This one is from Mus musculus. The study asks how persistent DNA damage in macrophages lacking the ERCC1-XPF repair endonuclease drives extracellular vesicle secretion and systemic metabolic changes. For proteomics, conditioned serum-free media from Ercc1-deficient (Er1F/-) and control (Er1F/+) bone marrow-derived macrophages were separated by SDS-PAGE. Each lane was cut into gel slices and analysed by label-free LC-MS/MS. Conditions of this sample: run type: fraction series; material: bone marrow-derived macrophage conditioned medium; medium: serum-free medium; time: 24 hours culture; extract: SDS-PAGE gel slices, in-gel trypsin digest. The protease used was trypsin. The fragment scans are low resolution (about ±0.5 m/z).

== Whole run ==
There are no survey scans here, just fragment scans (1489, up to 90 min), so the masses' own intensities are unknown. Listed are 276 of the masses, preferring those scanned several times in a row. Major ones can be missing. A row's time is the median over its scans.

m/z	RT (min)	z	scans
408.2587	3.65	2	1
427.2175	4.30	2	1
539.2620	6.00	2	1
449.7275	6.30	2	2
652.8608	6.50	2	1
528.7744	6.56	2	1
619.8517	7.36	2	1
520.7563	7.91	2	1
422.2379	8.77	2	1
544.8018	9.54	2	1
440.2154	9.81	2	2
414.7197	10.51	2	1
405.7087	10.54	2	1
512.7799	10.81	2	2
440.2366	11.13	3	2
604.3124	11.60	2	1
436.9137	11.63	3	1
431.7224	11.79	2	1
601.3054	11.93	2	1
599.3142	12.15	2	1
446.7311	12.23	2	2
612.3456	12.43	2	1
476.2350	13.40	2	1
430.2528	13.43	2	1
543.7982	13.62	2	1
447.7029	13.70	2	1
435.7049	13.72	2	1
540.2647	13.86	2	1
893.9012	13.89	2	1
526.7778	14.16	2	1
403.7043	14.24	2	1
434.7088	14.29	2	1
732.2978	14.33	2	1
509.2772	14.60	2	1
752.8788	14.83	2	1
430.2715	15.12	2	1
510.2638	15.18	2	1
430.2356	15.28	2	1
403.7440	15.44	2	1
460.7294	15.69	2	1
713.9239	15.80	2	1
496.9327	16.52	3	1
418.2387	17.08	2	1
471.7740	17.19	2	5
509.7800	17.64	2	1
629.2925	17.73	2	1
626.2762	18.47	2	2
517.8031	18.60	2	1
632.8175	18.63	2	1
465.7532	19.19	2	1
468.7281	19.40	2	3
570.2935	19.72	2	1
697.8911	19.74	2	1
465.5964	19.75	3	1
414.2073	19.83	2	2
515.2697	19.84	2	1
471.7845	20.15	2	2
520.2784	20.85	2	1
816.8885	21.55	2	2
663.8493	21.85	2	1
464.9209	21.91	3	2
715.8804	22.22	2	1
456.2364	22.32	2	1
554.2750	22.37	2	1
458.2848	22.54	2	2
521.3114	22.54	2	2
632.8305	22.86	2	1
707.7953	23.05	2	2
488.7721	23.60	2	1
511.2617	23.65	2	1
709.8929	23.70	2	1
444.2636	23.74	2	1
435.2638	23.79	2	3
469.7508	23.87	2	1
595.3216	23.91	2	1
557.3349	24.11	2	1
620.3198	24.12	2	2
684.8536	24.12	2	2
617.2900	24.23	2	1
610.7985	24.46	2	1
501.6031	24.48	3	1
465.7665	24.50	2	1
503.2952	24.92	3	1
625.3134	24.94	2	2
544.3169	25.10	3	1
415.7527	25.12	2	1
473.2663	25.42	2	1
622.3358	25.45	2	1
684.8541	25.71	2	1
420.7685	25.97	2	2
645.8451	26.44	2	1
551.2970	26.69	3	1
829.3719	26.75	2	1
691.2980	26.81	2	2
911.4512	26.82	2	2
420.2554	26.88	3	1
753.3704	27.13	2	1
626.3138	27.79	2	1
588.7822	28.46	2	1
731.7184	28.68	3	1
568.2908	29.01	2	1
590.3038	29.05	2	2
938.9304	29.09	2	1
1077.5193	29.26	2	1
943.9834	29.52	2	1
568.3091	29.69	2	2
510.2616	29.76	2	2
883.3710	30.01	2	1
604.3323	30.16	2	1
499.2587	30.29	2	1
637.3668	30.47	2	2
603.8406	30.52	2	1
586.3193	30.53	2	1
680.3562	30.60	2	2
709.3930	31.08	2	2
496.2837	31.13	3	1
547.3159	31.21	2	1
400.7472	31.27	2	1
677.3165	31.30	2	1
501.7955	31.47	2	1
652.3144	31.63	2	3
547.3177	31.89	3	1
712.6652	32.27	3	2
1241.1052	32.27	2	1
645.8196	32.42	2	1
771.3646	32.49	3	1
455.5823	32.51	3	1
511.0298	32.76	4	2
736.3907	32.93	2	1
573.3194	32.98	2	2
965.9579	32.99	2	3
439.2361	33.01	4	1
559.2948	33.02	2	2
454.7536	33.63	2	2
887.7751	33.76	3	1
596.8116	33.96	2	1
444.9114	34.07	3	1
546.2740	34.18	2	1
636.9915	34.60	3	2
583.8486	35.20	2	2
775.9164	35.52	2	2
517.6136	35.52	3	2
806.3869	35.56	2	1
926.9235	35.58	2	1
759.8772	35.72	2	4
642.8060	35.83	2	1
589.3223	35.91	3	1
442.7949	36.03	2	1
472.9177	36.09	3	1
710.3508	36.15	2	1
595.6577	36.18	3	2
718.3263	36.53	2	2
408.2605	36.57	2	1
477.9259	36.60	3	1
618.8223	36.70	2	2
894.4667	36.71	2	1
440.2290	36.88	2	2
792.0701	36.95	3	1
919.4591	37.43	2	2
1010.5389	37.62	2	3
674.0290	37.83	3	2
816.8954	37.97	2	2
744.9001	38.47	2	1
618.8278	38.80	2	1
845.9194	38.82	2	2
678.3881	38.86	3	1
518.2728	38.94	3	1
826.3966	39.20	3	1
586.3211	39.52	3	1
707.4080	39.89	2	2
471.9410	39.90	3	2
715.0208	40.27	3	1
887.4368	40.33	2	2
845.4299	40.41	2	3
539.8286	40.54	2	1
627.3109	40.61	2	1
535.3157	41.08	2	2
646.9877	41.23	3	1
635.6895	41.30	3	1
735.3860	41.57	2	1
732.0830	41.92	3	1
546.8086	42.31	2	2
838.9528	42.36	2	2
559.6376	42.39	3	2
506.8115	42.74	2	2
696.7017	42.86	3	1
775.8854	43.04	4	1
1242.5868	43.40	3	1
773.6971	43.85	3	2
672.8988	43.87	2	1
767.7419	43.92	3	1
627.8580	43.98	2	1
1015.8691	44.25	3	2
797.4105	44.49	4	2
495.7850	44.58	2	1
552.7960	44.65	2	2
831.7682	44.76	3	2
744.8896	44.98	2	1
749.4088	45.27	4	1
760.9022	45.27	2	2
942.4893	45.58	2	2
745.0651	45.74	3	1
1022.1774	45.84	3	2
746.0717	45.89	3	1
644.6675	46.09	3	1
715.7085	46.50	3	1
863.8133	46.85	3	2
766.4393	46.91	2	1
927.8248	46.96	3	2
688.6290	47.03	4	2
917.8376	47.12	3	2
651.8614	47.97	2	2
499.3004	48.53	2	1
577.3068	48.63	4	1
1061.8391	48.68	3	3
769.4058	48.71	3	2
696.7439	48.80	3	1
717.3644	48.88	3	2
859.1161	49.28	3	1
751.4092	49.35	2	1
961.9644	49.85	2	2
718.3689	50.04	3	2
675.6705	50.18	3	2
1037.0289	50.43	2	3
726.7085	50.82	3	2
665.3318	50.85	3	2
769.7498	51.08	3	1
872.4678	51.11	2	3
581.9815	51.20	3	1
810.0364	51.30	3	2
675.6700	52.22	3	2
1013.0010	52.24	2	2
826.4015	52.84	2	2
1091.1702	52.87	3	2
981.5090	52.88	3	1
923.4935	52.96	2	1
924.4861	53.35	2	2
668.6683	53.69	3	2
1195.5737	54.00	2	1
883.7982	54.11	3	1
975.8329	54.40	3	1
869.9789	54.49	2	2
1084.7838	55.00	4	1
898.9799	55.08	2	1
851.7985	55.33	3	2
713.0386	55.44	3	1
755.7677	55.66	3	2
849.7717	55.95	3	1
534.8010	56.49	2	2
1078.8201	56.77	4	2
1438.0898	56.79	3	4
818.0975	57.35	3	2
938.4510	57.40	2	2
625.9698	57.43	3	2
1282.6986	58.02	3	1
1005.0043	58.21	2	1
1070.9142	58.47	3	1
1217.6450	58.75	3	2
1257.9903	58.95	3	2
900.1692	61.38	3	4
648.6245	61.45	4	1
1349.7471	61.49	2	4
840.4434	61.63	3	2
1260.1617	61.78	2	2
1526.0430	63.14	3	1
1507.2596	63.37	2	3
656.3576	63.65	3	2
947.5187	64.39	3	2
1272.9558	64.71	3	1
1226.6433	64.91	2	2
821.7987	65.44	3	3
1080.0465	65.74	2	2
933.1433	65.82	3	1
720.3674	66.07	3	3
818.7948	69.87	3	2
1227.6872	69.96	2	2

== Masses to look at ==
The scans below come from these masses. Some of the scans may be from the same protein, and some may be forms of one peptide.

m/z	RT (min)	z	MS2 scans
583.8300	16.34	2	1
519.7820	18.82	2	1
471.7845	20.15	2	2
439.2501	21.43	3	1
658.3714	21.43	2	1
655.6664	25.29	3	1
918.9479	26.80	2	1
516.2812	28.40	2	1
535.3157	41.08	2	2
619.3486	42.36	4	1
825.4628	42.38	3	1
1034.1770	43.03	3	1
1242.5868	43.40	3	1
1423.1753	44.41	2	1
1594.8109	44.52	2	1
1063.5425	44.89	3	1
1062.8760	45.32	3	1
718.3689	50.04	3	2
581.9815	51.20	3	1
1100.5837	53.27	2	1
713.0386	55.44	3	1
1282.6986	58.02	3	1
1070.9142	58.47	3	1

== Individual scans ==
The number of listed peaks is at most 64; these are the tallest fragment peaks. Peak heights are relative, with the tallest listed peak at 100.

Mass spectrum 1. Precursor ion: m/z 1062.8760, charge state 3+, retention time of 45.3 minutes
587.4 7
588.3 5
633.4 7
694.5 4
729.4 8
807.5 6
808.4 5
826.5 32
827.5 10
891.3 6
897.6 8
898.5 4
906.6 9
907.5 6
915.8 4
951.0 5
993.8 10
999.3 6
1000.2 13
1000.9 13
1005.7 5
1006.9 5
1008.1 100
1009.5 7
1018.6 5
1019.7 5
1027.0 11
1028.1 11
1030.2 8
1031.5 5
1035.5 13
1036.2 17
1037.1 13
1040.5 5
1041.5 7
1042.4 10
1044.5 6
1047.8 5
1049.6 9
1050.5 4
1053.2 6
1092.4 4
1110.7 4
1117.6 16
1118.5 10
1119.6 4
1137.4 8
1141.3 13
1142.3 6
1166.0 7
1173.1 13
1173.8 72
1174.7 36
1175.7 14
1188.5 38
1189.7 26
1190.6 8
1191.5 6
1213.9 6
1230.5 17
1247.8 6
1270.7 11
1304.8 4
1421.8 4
Interpretation: AYYHLLEQVAPKGDEEGIPAVVIDM[+15.9949]SGLR 0.90
Source protein: Plastin-2 (Lcp1, Q61233)
Peak annotations: y6 = 694.5; y7 = 807.5; y8 = 906.6; y8+i = 907.5; b17^2 = 951.0; y19^2 = 1000.2; y9 = 1005.7; b8 = 1018.6; y20^2 = 1035.5; b9 = 1117.6; b9+i = 1118.5; b21^2 = 1141.3; y11 = 1173.8; y11+i = 1174.7; b10 = 1188.5; y23^2 = 1213.9; y24^2 = 1270.7; b24^2 = 1304.8; b26^2 = 1421.8

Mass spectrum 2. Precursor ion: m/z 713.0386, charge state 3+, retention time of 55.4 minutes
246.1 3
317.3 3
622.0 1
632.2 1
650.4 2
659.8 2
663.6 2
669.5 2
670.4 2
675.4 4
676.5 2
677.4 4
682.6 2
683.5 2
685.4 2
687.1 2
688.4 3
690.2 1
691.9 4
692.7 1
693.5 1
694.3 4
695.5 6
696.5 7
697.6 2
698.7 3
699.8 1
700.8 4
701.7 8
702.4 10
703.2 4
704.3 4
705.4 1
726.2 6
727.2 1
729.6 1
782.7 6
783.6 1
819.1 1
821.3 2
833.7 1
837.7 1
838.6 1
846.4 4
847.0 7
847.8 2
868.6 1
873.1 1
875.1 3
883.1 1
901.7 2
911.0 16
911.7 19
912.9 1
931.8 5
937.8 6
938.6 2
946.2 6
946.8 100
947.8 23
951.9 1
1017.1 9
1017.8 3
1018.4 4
Interpretation: NMAEQIIQEIYSQVQSKK 0.90
Source protein: Transketolase (Tkt, P40142)
Peak annotations: b2 = 246.1; b3 = 317.3; b12-H2O^2 = 701.7; y12^2 = 726.2; y13^2 = 782.7; y14^2 = 846.4; y15^2 = 911.0; y16^2 = 946.8

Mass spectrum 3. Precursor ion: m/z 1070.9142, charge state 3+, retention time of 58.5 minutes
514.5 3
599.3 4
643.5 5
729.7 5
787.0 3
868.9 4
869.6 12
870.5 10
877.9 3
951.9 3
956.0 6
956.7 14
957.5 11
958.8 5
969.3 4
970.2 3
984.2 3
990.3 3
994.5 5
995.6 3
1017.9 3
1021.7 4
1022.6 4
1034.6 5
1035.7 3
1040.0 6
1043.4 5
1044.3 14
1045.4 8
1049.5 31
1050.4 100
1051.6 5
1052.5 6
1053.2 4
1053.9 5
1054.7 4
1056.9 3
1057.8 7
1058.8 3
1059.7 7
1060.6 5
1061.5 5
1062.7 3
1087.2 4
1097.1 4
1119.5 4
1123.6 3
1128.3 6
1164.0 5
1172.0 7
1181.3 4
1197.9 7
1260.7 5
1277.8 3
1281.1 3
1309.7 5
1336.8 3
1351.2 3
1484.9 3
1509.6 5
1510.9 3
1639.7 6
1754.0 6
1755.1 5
Interpretation: NEALIALLREGESLEDLM[+15.9949]KLSPEELLLR 0.90
Source protein: Plastin-2 (Lcp1, Q61233)
Peak annotations: y4 = 514.5; y5 = 643.5; y7 = 869.6; y16^2 = 951.9; y8 = 956.7; y18^2 = 1044.3; y9-H2O = 1051.6; b20^2 = 1128.3; y10 = 1197.9; b12 = 1309.7; b16 = 1754.0; b16+i = 1755.1

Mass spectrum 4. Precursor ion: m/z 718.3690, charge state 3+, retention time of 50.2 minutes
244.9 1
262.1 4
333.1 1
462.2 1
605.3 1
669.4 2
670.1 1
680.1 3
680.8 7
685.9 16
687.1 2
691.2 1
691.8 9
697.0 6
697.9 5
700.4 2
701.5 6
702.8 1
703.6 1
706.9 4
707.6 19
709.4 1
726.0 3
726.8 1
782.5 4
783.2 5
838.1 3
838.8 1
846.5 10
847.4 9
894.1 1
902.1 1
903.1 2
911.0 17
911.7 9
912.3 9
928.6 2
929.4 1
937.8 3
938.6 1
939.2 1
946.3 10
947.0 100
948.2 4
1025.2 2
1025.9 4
Relative to scan 2, this peptide measures about 15.99 Da heavier. Recurring here: scan 2's y12^2, y13^2, y14^2, y15^2 and y16^2. Moved by the same mass: that scan's b2 to 262.1.
Interpretation: NM[+15.9949]AEQIIQEIYSQVQSKK 0.90
Source protein: Transketolase (Tkt, P40142)
Peak annotations: b2 = 262.1; y11^2 = 669.4; y6-NH3 = 700.4; y12^2 = 726.0; y13^2 = 782.5; y14^2 = 846.5; y15^2 = 911.0; y16^2 = 947.0

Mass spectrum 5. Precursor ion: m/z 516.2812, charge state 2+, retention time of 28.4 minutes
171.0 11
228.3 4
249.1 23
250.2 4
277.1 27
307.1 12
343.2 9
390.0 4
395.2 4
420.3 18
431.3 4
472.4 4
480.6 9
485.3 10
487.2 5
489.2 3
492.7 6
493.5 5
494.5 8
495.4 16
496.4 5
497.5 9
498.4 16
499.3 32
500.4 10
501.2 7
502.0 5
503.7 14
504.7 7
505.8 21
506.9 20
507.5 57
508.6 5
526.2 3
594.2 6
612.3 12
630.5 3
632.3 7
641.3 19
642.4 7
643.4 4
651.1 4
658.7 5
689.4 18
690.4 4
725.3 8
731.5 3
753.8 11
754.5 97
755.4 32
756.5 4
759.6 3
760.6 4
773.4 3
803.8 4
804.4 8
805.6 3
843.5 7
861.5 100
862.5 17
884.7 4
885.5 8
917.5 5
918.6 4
Interpretation: AVGDGIVLC[+57.0215]K 0.99
Source protein: Plastin-2 (Lcp1, Q61233) (or a close relative)
Peak annotations: b2 = 171.0; b3 = 228.3; y2 = 307.1; b4 = 343.2; y3 = 420.3; y8^2 = 431.3; precursor-H2O^2 = 507.5; b7 = 612.3; y6 = 689.4; y6+i = 690.4; b8 = 725.3; y7 = 804.4; y7+i = 805.6; y8-H2O = 843.5; y8 = 861.5; y8+i = 862.5; b9 = 885.5

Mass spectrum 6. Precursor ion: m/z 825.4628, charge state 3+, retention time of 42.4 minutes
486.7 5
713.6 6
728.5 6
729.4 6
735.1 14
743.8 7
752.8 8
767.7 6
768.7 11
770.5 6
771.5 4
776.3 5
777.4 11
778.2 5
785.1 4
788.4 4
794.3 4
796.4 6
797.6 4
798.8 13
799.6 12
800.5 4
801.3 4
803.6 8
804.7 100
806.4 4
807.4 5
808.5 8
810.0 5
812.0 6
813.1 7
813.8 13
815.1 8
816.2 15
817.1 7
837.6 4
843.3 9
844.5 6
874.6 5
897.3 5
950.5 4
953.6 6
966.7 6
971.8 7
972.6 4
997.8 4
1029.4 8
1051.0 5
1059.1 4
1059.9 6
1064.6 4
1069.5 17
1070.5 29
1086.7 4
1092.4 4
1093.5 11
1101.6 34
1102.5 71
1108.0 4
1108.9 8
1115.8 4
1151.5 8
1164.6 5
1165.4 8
Interpretation: SGKPAELLKM[+15.9949]FGIDKDAIVQAVK 0.90
Source protein: Transketolase (Tkt, P40142)
Peak annotations: y7 = 728.5; y20^3 = 735.1; b8 = 796.4; b15^2 = 816.2; y8 = 843.3; y10-NH3 = 1069.5; b20-H2O^2 = 1070.5; y10 = 1086.7; y20^2 = 1101.6; b22^2 = 1164.6

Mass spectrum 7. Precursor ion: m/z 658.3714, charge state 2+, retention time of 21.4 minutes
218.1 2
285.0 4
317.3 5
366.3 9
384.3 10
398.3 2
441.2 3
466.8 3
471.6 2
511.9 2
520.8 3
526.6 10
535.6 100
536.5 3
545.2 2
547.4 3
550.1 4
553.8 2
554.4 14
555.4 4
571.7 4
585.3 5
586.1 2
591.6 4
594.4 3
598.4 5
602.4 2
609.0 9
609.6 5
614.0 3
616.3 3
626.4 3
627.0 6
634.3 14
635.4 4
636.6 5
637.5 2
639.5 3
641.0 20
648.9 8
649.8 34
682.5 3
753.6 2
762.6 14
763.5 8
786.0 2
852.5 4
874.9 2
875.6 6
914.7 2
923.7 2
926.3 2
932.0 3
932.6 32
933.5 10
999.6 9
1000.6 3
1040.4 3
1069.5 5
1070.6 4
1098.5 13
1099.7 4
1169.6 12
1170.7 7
Interpretation: VFHGLKSTEVAK 0.99
Source protein: Plastin-2 (Lcp1, Q61233)
Peak annotations: y2 = 218.1; y3 = 317.3; b3-H2O = 366.3; b3 = 384.3; b4 = 441.2; y10-H2O^2 = 526.6; y10^2 = 535.6; y5 = 547.4; b5 = 554.4; b5+i = 555.4; y11^2 = 609.0; y6-H2O = 616.3; y6 = 634.3; y6+i = 635.4; precursor-H2O^2 = 649.8; b6 = 682.5; y7 = 762.6; y7+i = 763.5; b8-H2O = 852.5; y8 = 875.6; y9-H2O = 914.7; y9 = 932.6; y9+i = 933.5; b9 = 999.6; b9+i = 1000.6; b10 = 1098.5; b10+i = 1099.7; b11 = 1169.6; b11+i = 1170.7

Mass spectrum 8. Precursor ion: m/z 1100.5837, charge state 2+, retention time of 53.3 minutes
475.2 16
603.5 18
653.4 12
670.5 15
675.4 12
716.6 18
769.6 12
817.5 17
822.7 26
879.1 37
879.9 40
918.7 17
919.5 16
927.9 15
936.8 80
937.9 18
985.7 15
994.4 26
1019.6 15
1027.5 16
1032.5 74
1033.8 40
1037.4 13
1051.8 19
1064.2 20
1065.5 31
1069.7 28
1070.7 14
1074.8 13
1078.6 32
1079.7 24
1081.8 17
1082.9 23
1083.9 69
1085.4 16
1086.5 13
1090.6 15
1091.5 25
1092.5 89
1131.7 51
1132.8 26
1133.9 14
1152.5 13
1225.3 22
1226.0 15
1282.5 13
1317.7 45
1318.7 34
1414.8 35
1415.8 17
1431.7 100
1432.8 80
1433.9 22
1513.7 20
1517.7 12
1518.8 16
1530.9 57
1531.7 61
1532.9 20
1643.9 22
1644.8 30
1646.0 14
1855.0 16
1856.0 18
Interpretation: VNDDIIVNWVNTTLKEAQK 0.99
Source protein: Plastin-2 (Lcp1, Q61233)
Peak annotations: y4 = 475.2; y5 = 603.5; b6-NH3 = 653.4; b6 = 670.5; y6 or y12^2 = 716.6; b7 = 769.6; y7 = 817.5; y14^2 = 822.7; y15^2 = 879.1; y8 = 918.7; y16^2 = 936.8; b18^2 = 1027.5; y9 = 1032.5; b9 = 1069.7; b9+i = 1070.7; precursor-H2O^2 = 1091.5; precursor-NH3^2 = 1092.5; y10 = 1131.7; y10+i = 1132.8; b11 = 1282.5; y11 = 1317.7; y11+i = 1318.7; y12 = 1431.7; y12+i = 1432.8; y13 = 1530.9; y13+i = 1531.7; y14 = 1643.9; b16 = 1855.0; b16+i = 1856.0

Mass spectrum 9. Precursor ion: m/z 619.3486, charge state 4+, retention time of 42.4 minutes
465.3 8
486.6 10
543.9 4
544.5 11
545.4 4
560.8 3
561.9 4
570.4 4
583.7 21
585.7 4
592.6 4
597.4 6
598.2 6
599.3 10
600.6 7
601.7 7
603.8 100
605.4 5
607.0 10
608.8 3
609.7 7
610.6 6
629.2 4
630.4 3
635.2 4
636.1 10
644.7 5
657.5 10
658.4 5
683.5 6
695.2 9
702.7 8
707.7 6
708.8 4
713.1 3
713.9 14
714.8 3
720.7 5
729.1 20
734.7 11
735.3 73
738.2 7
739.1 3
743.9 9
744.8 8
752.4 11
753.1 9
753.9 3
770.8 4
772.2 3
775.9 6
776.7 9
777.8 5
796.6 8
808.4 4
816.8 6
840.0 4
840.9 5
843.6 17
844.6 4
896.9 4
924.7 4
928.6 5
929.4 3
Interpretation: SGKPAELLKM[+15.9949]FGIDKDAIVQAVK 0.99
Source protein: Transketolase (Tkt, P40142)
Peak annotations: y9^2 = 486.6; y5 = 544.5; y5+i = 545.4; b6 = 570.4; b17^3 = 607.0; y17^3 = 636.1; y6 = 657.5; y6+i = 658.4; b7 = 683.5; b13^2 = 695.2; b14^2 = 752.4; b8 = 796.6; y8 = 843.6; y8+i = 844.6; b9 = 924.7

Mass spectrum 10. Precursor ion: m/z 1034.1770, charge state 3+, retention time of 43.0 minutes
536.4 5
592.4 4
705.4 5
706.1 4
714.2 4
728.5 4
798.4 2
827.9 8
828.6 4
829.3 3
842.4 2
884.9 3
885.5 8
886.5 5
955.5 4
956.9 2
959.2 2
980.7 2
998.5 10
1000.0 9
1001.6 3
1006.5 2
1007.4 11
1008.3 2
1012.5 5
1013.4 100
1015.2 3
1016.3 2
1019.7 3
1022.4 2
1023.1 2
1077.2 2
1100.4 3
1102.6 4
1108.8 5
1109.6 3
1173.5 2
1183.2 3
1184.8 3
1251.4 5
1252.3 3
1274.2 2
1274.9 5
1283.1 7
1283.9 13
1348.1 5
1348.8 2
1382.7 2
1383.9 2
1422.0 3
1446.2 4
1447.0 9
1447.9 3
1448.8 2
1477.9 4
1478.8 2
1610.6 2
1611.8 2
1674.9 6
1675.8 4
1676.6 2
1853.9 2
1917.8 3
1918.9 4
Interpretation: VREITENLM[+15.9949]ATGDLDQDGKISFDEFIK 0.99
Source protein: Plastin-2 (Lcp1, Q61233)
Peak annotations: y4 = 536.4; y10^2 = 592.4; b6 = 728.5; y6 = 798.4; y14^2 = 827.9; b7 = 842.4; y8 = 998.5; y18^2 = 1000.0; b9 = 1102.6; b23-H2O^2 = 1274.2; b23^2 = 1283.1; b13 = 1447.0; b13+i = 1447.9; b26^2 = 1477.9; b15 = 1674.9; b15+i = 1675.8

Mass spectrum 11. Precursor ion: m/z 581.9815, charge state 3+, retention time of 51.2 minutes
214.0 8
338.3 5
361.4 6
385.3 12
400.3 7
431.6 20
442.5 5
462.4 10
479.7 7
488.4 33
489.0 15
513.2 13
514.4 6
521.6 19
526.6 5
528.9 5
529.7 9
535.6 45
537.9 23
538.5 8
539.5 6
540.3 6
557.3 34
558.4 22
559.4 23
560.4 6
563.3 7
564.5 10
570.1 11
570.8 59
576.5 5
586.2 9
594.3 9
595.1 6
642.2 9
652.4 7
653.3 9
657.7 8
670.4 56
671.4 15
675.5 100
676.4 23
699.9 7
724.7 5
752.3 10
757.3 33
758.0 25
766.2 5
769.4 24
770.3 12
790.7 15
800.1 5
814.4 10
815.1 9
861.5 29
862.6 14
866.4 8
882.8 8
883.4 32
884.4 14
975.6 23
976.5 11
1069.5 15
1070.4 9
Relative to scan 8, the neutral mass is about 456.23 Da lighter. Recurring here: scan 8's b6, b7 and b9. Shifted by that mass: scan 8's y7 to 361.4 (y3 here), y8 to 462.4 (y4 here), y10 to 675.5 (y6 here), y11 to 861.5 (y7 here), y12 to 975.6 (y8 here).
Interpretation: VNDDIIVNWVNTTLK 0.99
Source protein: Plastin-2 (Lcp1, Q61233)
Peak annotations: y6^2 = 338.3; y3 = 361.4; b7^2 = 385.3; y7^2 = 431.6; b8^2 = 442.5; y4 = 462.4; y8^2 = 488.4; y9-H2O^2 = 528.9; b9^2 = 535.6; y9^2 = 537.9; b5 = 557.3; y10^2 = 594.3; b11^2 or y11-H2O^2 = 642.2; b6-H2O = 652.4; b6-NH3 = 653.3; b6 = 670.4; b6+i = 671.4; y6 = 675.5; y6+i = 676.4; b7 = 769.4; b7+i = 770.3; y7 = 861.5; y7+i = 862.6; b8 = 883.4; b8+i = 884.4; y8 = 975.6; y8+i = 976.5; b9 = 1069.5; b9+i = 1070.4

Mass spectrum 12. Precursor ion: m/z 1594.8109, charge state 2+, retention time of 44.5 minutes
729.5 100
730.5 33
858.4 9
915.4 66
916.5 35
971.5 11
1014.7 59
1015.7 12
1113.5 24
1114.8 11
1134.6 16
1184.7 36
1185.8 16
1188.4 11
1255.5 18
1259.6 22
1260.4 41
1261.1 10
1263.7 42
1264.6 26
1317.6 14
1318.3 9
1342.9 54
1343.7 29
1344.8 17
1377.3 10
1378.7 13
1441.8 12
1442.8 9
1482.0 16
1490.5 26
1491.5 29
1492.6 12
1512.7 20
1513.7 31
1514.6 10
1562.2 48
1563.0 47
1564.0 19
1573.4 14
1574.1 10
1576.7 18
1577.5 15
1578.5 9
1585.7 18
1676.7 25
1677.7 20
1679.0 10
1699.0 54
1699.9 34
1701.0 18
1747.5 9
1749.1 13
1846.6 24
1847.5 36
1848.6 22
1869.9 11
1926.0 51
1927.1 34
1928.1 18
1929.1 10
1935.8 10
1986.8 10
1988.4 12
Interpretation: ILTVEDHYYEGGIGEAVSAAVVGEPGVTVTR 0.99
Source protein: Transketolase (Tkt, P40142)
Peak annotations: y7 = 729.5; y7+i = 730.5; y8 = 858.4; y9 = 915.4; y9+i = 916.5; b8 = 971.5; y10 = 1014.7; y10+i = 1015.7; y11 = 1113.5; b9 = 1134.6; y12 = 1184.7; y12+i = 1185.8; y13 = 1255.5; y25^2 = 1259.6; b10 = 1263.7; b10+i = 1264.6; y14 = 1342.9; y15 = 1441.8; y15+i = 1442.8; y29^2 = 1482.0; b13 = 1490.5; b13+i = 1491.5; y16 = 1512.7; precursor-H2O^2 = 1585.7; b15 = 1676.7; b15+i = 1677.7; y18 = 1699.0; y18+i = 1699.9; y21 = 1926.0; y21+i = 1927.1; b19-H2O = 1986.8

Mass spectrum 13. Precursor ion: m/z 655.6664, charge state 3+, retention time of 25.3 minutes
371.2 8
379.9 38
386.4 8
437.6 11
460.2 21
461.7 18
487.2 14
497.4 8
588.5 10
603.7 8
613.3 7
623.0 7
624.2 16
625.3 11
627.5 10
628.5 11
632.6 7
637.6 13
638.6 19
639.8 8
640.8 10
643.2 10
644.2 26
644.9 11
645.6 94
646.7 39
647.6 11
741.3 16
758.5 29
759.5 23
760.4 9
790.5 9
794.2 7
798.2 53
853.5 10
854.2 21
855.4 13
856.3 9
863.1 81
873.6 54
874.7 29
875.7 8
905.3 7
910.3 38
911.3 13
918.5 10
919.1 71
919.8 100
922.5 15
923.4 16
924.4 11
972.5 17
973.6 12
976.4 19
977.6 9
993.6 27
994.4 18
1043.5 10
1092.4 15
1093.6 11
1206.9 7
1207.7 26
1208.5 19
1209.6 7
Interpretation: KLENC[+57.0215]NYAVDLGKNQAK 0.99
Source protein: Plastin-2 (Lcp1, Q61233)
Peak annotations: b3 = 371.2; y7^2 = 379.9; y8^2 = 437.6; y4 = 460.2; y9^2 = 487.2; b8^2 = 497.4; y5 = 588.5; y16^3 = 613.3; y6-H2O or b5-H2O = 627.5; y6-NH3 or b5-NH3 = 628.5; y6 = 645.6; y6+i = 646.7; y7 = 758.5; y14^2 = 798.2; y8 = 873.6; b7-NH3 = 905.3; b16^2 = 910.3; y16^2 = 919.1; b7 = 922.5; y9 = 972.5; y9+i = 973.6; b8 = 993.6; y10 = 1043.5; y11 = 1206.9; b10 = 1207.7; b10+i = 1208.5

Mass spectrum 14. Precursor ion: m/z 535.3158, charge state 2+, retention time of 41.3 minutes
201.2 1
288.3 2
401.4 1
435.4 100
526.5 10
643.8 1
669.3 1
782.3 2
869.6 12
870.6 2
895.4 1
Interpretation: LSPEELLLR 0.99
Source protein: Plastin-2 (Lcp1, Q61233) (or a close relative)
Peak annotations: b2 = 201.2; y2 = 288.3; y3 = 401.4; y7^2 = 435.4; precursor-H2O^2 = 526.5; y7 = 869.6; y7+i = 870.6

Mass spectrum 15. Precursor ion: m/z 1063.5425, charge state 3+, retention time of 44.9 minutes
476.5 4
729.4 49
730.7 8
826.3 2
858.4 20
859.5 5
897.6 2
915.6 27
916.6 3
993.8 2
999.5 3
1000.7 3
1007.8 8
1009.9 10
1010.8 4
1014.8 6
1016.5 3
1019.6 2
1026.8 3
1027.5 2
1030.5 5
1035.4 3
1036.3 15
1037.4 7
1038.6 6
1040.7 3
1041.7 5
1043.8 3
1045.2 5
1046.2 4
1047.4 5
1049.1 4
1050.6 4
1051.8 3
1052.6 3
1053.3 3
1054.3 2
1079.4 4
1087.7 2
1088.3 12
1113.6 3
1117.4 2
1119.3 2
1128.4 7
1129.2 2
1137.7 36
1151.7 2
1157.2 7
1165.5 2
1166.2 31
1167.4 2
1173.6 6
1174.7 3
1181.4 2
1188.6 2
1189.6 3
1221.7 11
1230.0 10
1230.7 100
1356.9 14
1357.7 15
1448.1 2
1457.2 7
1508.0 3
The same neutral mass as scan 12, at another charge and at about the same time. Shared peaks include that scan's y7, y8, y9 and y11.
Interpretation: ILTVEDHYYEGGIGEAVSAAVVGEPGVTVTR 0.90
Source protein: Transketolase (Tkt, P40142)
Peak annotations: y4 = 476.5; y7 = 729.4; y8 = 858.4; y8+i = 859.5; y9 = 915.6; y9+i = 916.6; b21^2 = 1088.3; y11 = 1113.6; b22^2 = 1137.7; b23^2 = 1166.2; b24-H2O^2 = 1221.7; b24^2 = 1230.7; b27^2 = 1356.9; b30^2 = 1508.0

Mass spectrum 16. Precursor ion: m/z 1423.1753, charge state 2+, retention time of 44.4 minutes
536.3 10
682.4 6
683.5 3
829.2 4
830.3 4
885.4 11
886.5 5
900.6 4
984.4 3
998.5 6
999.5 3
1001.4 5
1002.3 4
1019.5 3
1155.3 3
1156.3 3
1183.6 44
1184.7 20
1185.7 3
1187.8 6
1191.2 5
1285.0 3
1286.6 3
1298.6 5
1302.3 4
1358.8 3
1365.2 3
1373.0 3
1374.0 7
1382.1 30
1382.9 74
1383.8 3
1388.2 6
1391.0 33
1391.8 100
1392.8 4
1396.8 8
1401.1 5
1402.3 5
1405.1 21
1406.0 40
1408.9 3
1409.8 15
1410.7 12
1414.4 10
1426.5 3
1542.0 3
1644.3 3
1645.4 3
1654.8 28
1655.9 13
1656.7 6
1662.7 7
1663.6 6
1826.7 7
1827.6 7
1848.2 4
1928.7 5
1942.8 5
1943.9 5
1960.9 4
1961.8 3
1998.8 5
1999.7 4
Interpretation: EITENLM[+15.9949]ATGDLDQDGKISFDEFIK 0.99
Source protein: Plastin-2 (Lcp1, Q61233)
Peak annotations: y4 = 536.3; b6-H2O = 682.4; b6-H2O+i = 683.5; y7 = 885.4; y7+i = 886.5; y8 = 998.5; y8+i = 999.5; b9-H2O = 1001.4; b9 = 1019.5; y10 = 1183.6; y10+i = 1184.7; b12-H2O = 1286.6; y11 = 1298.6; y23^2 = 1302.3; y24^2 = 1358.8; y12-NH3 = 1409.8; y12-NH3+i = 1410.7; precursor-H2O^2 = 1414.4; y14 = 1654.8; y14+i = 1655.9; b15 = 1662.7; b15+i = 1663.6; b18-H2O = 1942.8; b18 = 1960.9; b18+i = 1961.8

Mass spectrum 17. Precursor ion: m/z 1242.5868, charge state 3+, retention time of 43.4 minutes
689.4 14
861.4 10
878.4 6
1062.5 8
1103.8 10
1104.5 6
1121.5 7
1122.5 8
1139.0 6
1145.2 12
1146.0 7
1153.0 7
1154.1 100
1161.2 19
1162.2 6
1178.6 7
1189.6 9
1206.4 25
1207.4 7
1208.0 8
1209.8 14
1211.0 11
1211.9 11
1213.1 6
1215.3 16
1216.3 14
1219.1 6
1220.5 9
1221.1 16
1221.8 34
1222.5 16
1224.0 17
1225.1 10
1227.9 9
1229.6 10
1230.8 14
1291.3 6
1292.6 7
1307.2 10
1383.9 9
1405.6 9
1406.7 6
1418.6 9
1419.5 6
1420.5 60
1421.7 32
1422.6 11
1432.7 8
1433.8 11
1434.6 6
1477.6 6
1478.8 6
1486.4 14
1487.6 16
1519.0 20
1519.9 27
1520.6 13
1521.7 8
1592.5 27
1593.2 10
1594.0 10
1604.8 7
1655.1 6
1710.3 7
Interpretation: ALENDPDC[+57.0215]RHVIPM[+15.9949]NPNTDDLFNAVGDGIVLC[+57.0215]K 0.90
Source protein: Plastin-2 (Lcp1, Q61233)
Peak annotations: y6 = 689.4; y8 = 861.4; b19^2 = 1103.8; y11 or y21-NH3^2 = 1145.2; b20^2 = 1161.2; y22^2 = 1209.8; y32^3 = 1219.1; b22^2 = 1291.3; y12 = 1292.6; b24^2 = 1383.9; y13 = 1405.6; y13+i = 1406.7; b12 = 1420.5; b12+i = 1421.7; y26^2 = 1486.4; b27^2 = 1519.0; y14 = 1520.6; y14+i = 1521.7; y28^2 = 1592.5; b31^2 = 1710.3

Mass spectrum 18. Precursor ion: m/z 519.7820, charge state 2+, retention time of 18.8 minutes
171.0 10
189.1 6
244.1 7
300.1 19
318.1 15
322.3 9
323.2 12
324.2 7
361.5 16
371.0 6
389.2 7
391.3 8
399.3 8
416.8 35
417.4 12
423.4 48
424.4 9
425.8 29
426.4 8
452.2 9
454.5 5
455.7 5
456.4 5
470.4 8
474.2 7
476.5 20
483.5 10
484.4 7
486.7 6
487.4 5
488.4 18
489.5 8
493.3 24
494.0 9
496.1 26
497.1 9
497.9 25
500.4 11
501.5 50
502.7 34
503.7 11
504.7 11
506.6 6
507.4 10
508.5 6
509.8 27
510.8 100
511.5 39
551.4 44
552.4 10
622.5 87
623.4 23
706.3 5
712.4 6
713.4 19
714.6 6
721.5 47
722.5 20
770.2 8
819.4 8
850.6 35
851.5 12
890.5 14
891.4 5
Interpretation: STEVAKTFR 0.99
Source protein: Plastin-2 (Lcp1, Q61233)
Peak annotations: b2 = 189.1; b3 = 318.1; y2 = 322.3; y6^2 = 361.5; b4-H2O = 399.3; b4 = 417.4; y3 = 423.4; y3+i = 424.4; y7^2 = 425.8; b5-H2O = 470.4; y8^2 = 476.5; b5 = 488.4; b5+i = 489.5; precursor-H2O^2 = 510.8; y4 = 551.4; y4+i = 552.4; y5 = 622.5; y5+i = 623.4; y6 = 721.5; y6+i = 722.5; y7 = 850.6; y7+i = 851.5

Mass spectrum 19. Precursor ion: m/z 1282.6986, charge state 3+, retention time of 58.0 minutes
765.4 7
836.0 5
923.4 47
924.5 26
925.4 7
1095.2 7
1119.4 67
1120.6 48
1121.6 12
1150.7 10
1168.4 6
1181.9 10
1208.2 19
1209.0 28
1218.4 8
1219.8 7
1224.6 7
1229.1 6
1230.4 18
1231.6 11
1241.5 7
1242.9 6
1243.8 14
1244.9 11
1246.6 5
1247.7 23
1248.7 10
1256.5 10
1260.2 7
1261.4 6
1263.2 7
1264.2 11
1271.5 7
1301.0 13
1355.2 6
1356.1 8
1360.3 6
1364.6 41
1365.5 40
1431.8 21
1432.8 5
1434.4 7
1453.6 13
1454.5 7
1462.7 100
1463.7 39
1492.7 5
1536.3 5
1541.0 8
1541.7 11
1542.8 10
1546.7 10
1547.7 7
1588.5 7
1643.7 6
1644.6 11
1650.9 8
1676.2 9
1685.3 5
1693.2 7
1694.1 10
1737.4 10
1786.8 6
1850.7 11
Interpretation: SSSIASFKDPKISTSLPVLDLIDAIQPGSINYDLLK 0.90
Source protein: Plastin-2 (Lcp1, Q61233)
Peak annotations: y6 = 765.4; b9 or b18^2 = 923.4; y10 = 1119.4; y10+i = 1120.6; b22^2 = 1150.7; b23^2 = 1208.2; b24^2 = 1243.8; y11 = 1247.7; y11+i = 1248.7; b26-H2O^2 = 1355.2; b26^2 = 1364.6; y13 = 1431.8; y13+i = 1432.8; y27^2 = 1462.7; b30^2 = 1541.7; y14 = 1546.7; y14+i = 1547.7; b33^2 = 1737.4; b35^2 = 1850.7

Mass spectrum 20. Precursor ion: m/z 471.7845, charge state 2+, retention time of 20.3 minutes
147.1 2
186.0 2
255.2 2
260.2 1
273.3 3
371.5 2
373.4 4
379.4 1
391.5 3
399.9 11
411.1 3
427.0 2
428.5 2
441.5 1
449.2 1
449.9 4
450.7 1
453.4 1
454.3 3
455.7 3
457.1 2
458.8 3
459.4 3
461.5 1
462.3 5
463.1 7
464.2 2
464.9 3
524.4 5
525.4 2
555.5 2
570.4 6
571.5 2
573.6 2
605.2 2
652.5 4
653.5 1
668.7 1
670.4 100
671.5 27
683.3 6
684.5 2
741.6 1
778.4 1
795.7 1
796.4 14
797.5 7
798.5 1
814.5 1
Relative to scan 9, this peptide measures about 1531.81 Da lighter. Shared peaks include scan 9's b6, b7 and b8.
Interpretation: SGKPAELLK 0.99
Source protein: Transketolase (Tkt, P40142)
Peak annotations: y1 = 147.1; b3 = 273.3; y3 = 373.4; y7^2 = 399.9; y8^2 = 428.5; b6 = 570.4; b6+i = 571.5; y6-H2O = 652.5; y6-H2O+i = 653.5; y6 = 670.4; y6+i = 671.5; b7 = 683.3; b7+i = 684.5; b8 = 796.4; b8+i = 797.5

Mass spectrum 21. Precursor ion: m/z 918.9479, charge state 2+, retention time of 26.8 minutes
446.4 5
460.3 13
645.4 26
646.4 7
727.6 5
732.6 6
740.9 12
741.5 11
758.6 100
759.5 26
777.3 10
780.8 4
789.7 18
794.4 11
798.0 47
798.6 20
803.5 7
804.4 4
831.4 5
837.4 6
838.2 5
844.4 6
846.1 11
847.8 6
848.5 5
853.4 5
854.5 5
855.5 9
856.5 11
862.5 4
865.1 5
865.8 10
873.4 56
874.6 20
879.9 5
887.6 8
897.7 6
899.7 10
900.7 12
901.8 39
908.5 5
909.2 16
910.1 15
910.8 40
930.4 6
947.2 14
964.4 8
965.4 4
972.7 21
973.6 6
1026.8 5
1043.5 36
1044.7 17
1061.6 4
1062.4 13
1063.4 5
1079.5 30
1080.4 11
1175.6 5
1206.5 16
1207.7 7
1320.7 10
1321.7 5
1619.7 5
Relative to scan 13, this peptide measures about 128.10 Da lighter. Shared peaks include that scan's y4, y6, y7, y8, y9, y10, y11 and y14^2. Shifted by that mass, divided by the ion's charge: that scan's b7 to 794.4 (b6 here), b10 to 1079.5 (b9 here), b16^2 to 846.1 (b15^2 here).
Interpretation: LENC[+57.0215]NYAVDLGKNQAK 0.99
Source protein: Plastin-2 (Lcp1, Q61233)
Peak annotations: y4 = 460.3; y6 = 645.4; y6+i = 646.4; y13^2 = 740.9; y7 = 758.6; y7+i = 759.5; b6-NH3 = 777.3; b6 = 794.4; y14^2 = 798.0; a7 = 837.4; b15^2 = 846.1; b7-NH3 = 848.5; y8-H2O = 855.5; y8-NH3 = 856.5; y15^2 = 862.5; y8 = 873.4; y8+i = 874.6; precursor-NH3^2 = 910.8; b8 = 964.4; b8+i = 965.4; y9 = 972.7; y9+i = 973.6; y10 = 1043.5; y10+i = 1044.7; b9-H2O = 1061.6; b9-NH3 = 1062.4; b9-NH3+i = 1063.4; b9 = 1079.5; b9+i = 1080.4; b10-NH3 = 1175.6; y11 = 1206.5; y12 = 1320.7; y12+i = 1321.7; b14 = 1619.7

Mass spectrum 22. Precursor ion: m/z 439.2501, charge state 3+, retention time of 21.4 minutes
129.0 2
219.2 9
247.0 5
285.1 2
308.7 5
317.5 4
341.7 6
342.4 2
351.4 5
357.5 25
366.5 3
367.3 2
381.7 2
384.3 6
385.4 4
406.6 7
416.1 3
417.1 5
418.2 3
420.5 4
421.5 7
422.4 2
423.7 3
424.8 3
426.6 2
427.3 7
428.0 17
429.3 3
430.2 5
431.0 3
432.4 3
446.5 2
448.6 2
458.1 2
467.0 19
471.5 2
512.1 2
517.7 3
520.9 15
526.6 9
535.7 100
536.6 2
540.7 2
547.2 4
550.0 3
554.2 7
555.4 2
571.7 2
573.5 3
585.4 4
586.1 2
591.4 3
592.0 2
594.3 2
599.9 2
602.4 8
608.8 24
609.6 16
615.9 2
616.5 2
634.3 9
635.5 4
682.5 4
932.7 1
Same neutral mass as scan 7, in a different charge state and at about the same time. Recurring here: that scan's b3, b5, b6, y5, y6, y10^2 and y11^2.
Interpretation: VFHGLKSTEVAK 0.99
Source protein: Plastin-2 (Lcp1, Q61233)
Peak annotations: a2 = 219.2; b2 = 247.0; b6^2 = 341.7; y10^3 = 357.5; y7^2 = 381.7; b3 = 384.3; y9^2 = 467.0; y10-H2O^2 or y10-NH3^2 = 526.6; y10^2 = 535.7; y5 = 547.2; b5 = 554.2; b5+i = 555.4; b11^2 = 585.4; y11^2 = 608.8; y6 = 634.3; y6+i = 635.5; b6 = 682.5

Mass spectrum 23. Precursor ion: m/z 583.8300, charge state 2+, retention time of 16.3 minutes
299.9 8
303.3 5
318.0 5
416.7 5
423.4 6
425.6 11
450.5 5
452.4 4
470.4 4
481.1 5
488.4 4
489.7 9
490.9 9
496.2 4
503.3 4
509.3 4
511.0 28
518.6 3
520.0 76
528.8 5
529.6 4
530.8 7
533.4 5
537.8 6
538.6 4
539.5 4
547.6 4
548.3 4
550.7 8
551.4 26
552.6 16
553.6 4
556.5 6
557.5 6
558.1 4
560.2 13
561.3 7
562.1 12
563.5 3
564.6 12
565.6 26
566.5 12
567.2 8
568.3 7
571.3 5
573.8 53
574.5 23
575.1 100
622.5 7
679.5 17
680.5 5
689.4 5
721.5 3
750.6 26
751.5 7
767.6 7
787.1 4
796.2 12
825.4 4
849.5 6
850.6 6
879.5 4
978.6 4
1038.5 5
Compared with scan 18, the neutral mass is about 128.10 Da heavier. Recurring here: scan 18's b5. Moved by the same mass: that scan's y2 to 450.5 (y3 here), y3 to 551.4 (y4 here), y4 to 679.5 (y5 here), y5 to 750.6 (y6 here), y6 to 849.5 (y7 here).
Interpretation: STEVAKTFRK 0.99
Source protein: Plastin-2 (Lcp1, Q61233)
Peak annotations: y2 = 303.3; y7^2 = 425.6; y3 = 450.5; b5-H2O = 470.4; b5 = 488.4; b9^2 = 511.0; y4-H2O = 533.4; y4 = 551.4; precursor-H2O^2 = 575.1; y5 = 679.5; y5+i = 680.5; y6 = 750.6; y6+i = 751.5; y7 = 849.5; y8 = 978.6

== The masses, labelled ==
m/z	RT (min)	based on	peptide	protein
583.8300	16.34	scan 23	STEVAKTFRK	Lcp1
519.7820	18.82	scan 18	STEVAKTFR	Lcp1
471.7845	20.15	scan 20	SGKPAELLK	Tkt
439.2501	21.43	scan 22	VFHGLKSTEVAK	Lcp1
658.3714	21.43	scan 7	VFHGLKSTEVAK	Lcp1
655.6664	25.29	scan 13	KLENC[+57.0215]NYAVDLGKNQAK	Lcp1
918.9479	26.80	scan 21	LENC[+57.0215]NYAVDLGKNQAK	Lcp1
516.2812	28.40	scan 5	AVGDGIVLC[+57.0215]K	Lcp1 (or a close relative)
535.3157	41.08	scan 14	LSPEELLLR	Lcp1 (or a close relative)
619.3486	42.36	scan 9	SGKPAELLKM[+15.9949]FGIDKDAIVQAVK	Tkt
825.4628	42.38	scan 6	SGKPAELLKM[+15.9949]FGIDKDAIVQAVK	Tkt
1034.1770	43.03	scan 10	VREITENLM[+15.9949]ATGDLDQDGKISFDEFIK	Lcp1
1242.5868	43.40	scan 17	ALENDPDC[+57.0215]RHVIPM[+15.9949]NPNTDDLFNAVGDGIVLC[+57.0215]K	Lcp1
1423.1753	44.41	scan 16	EITENLM[+15.9949]ATGDLDQDGKISFDEFIK	Lcp1
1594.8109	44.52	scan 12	ILTVEDHYYEGGIGEAVSAAVVGEPGVTVTR	Tkt
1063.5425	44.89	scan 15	ILTVEDHYYEGGIGEAVSAAVVGEPGVTVTR	Tkt
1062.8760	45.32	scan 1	AYYHLLEQVAPKGDEEGIPAVVIDM[+15.9949]SGLR	Lcp1
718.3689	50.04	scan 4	NM[+15.9949]AEQIIQEIYSQVQSKK	Tkt
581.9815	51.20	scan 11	VNDDIIVNWVNTTLK	Lcp1
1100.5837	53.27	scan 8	VNDDIIVNWVNTTLKEAQK	Lcp1
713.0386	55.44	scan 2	NMAEQIIQEIYSQVQSKK	Tkt
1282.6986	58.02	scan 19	SSSIASFKDPKISTSLPVLDLIDAIQPGSINYDLLK	Lcp1
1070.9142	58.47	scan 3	NEALIALLREGESLEDLM[+15.9949]KLSPEELLLR	Lcp1

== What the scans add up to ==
- Scans 1, 3, 5, 7, 8, 10, 11, 13, 14, 16, 17, 18, 19, 21, 22 and 23: 15 peptides of Plastin-2 (Lcp1, Q61233). These scans cover residues 50-92, 133-165, 245-272, 298-326, 456-472 and 516-570 of its 627 residues. 2 of the peptides could also come from a close relative.
- Scans 2, 4, 6, 9, 12, 15 and 20: 4 peptides of Transketolase (Tkt, P40142). These scans cover residues 265-282, 556-586 and 595-617 of its 623 residues.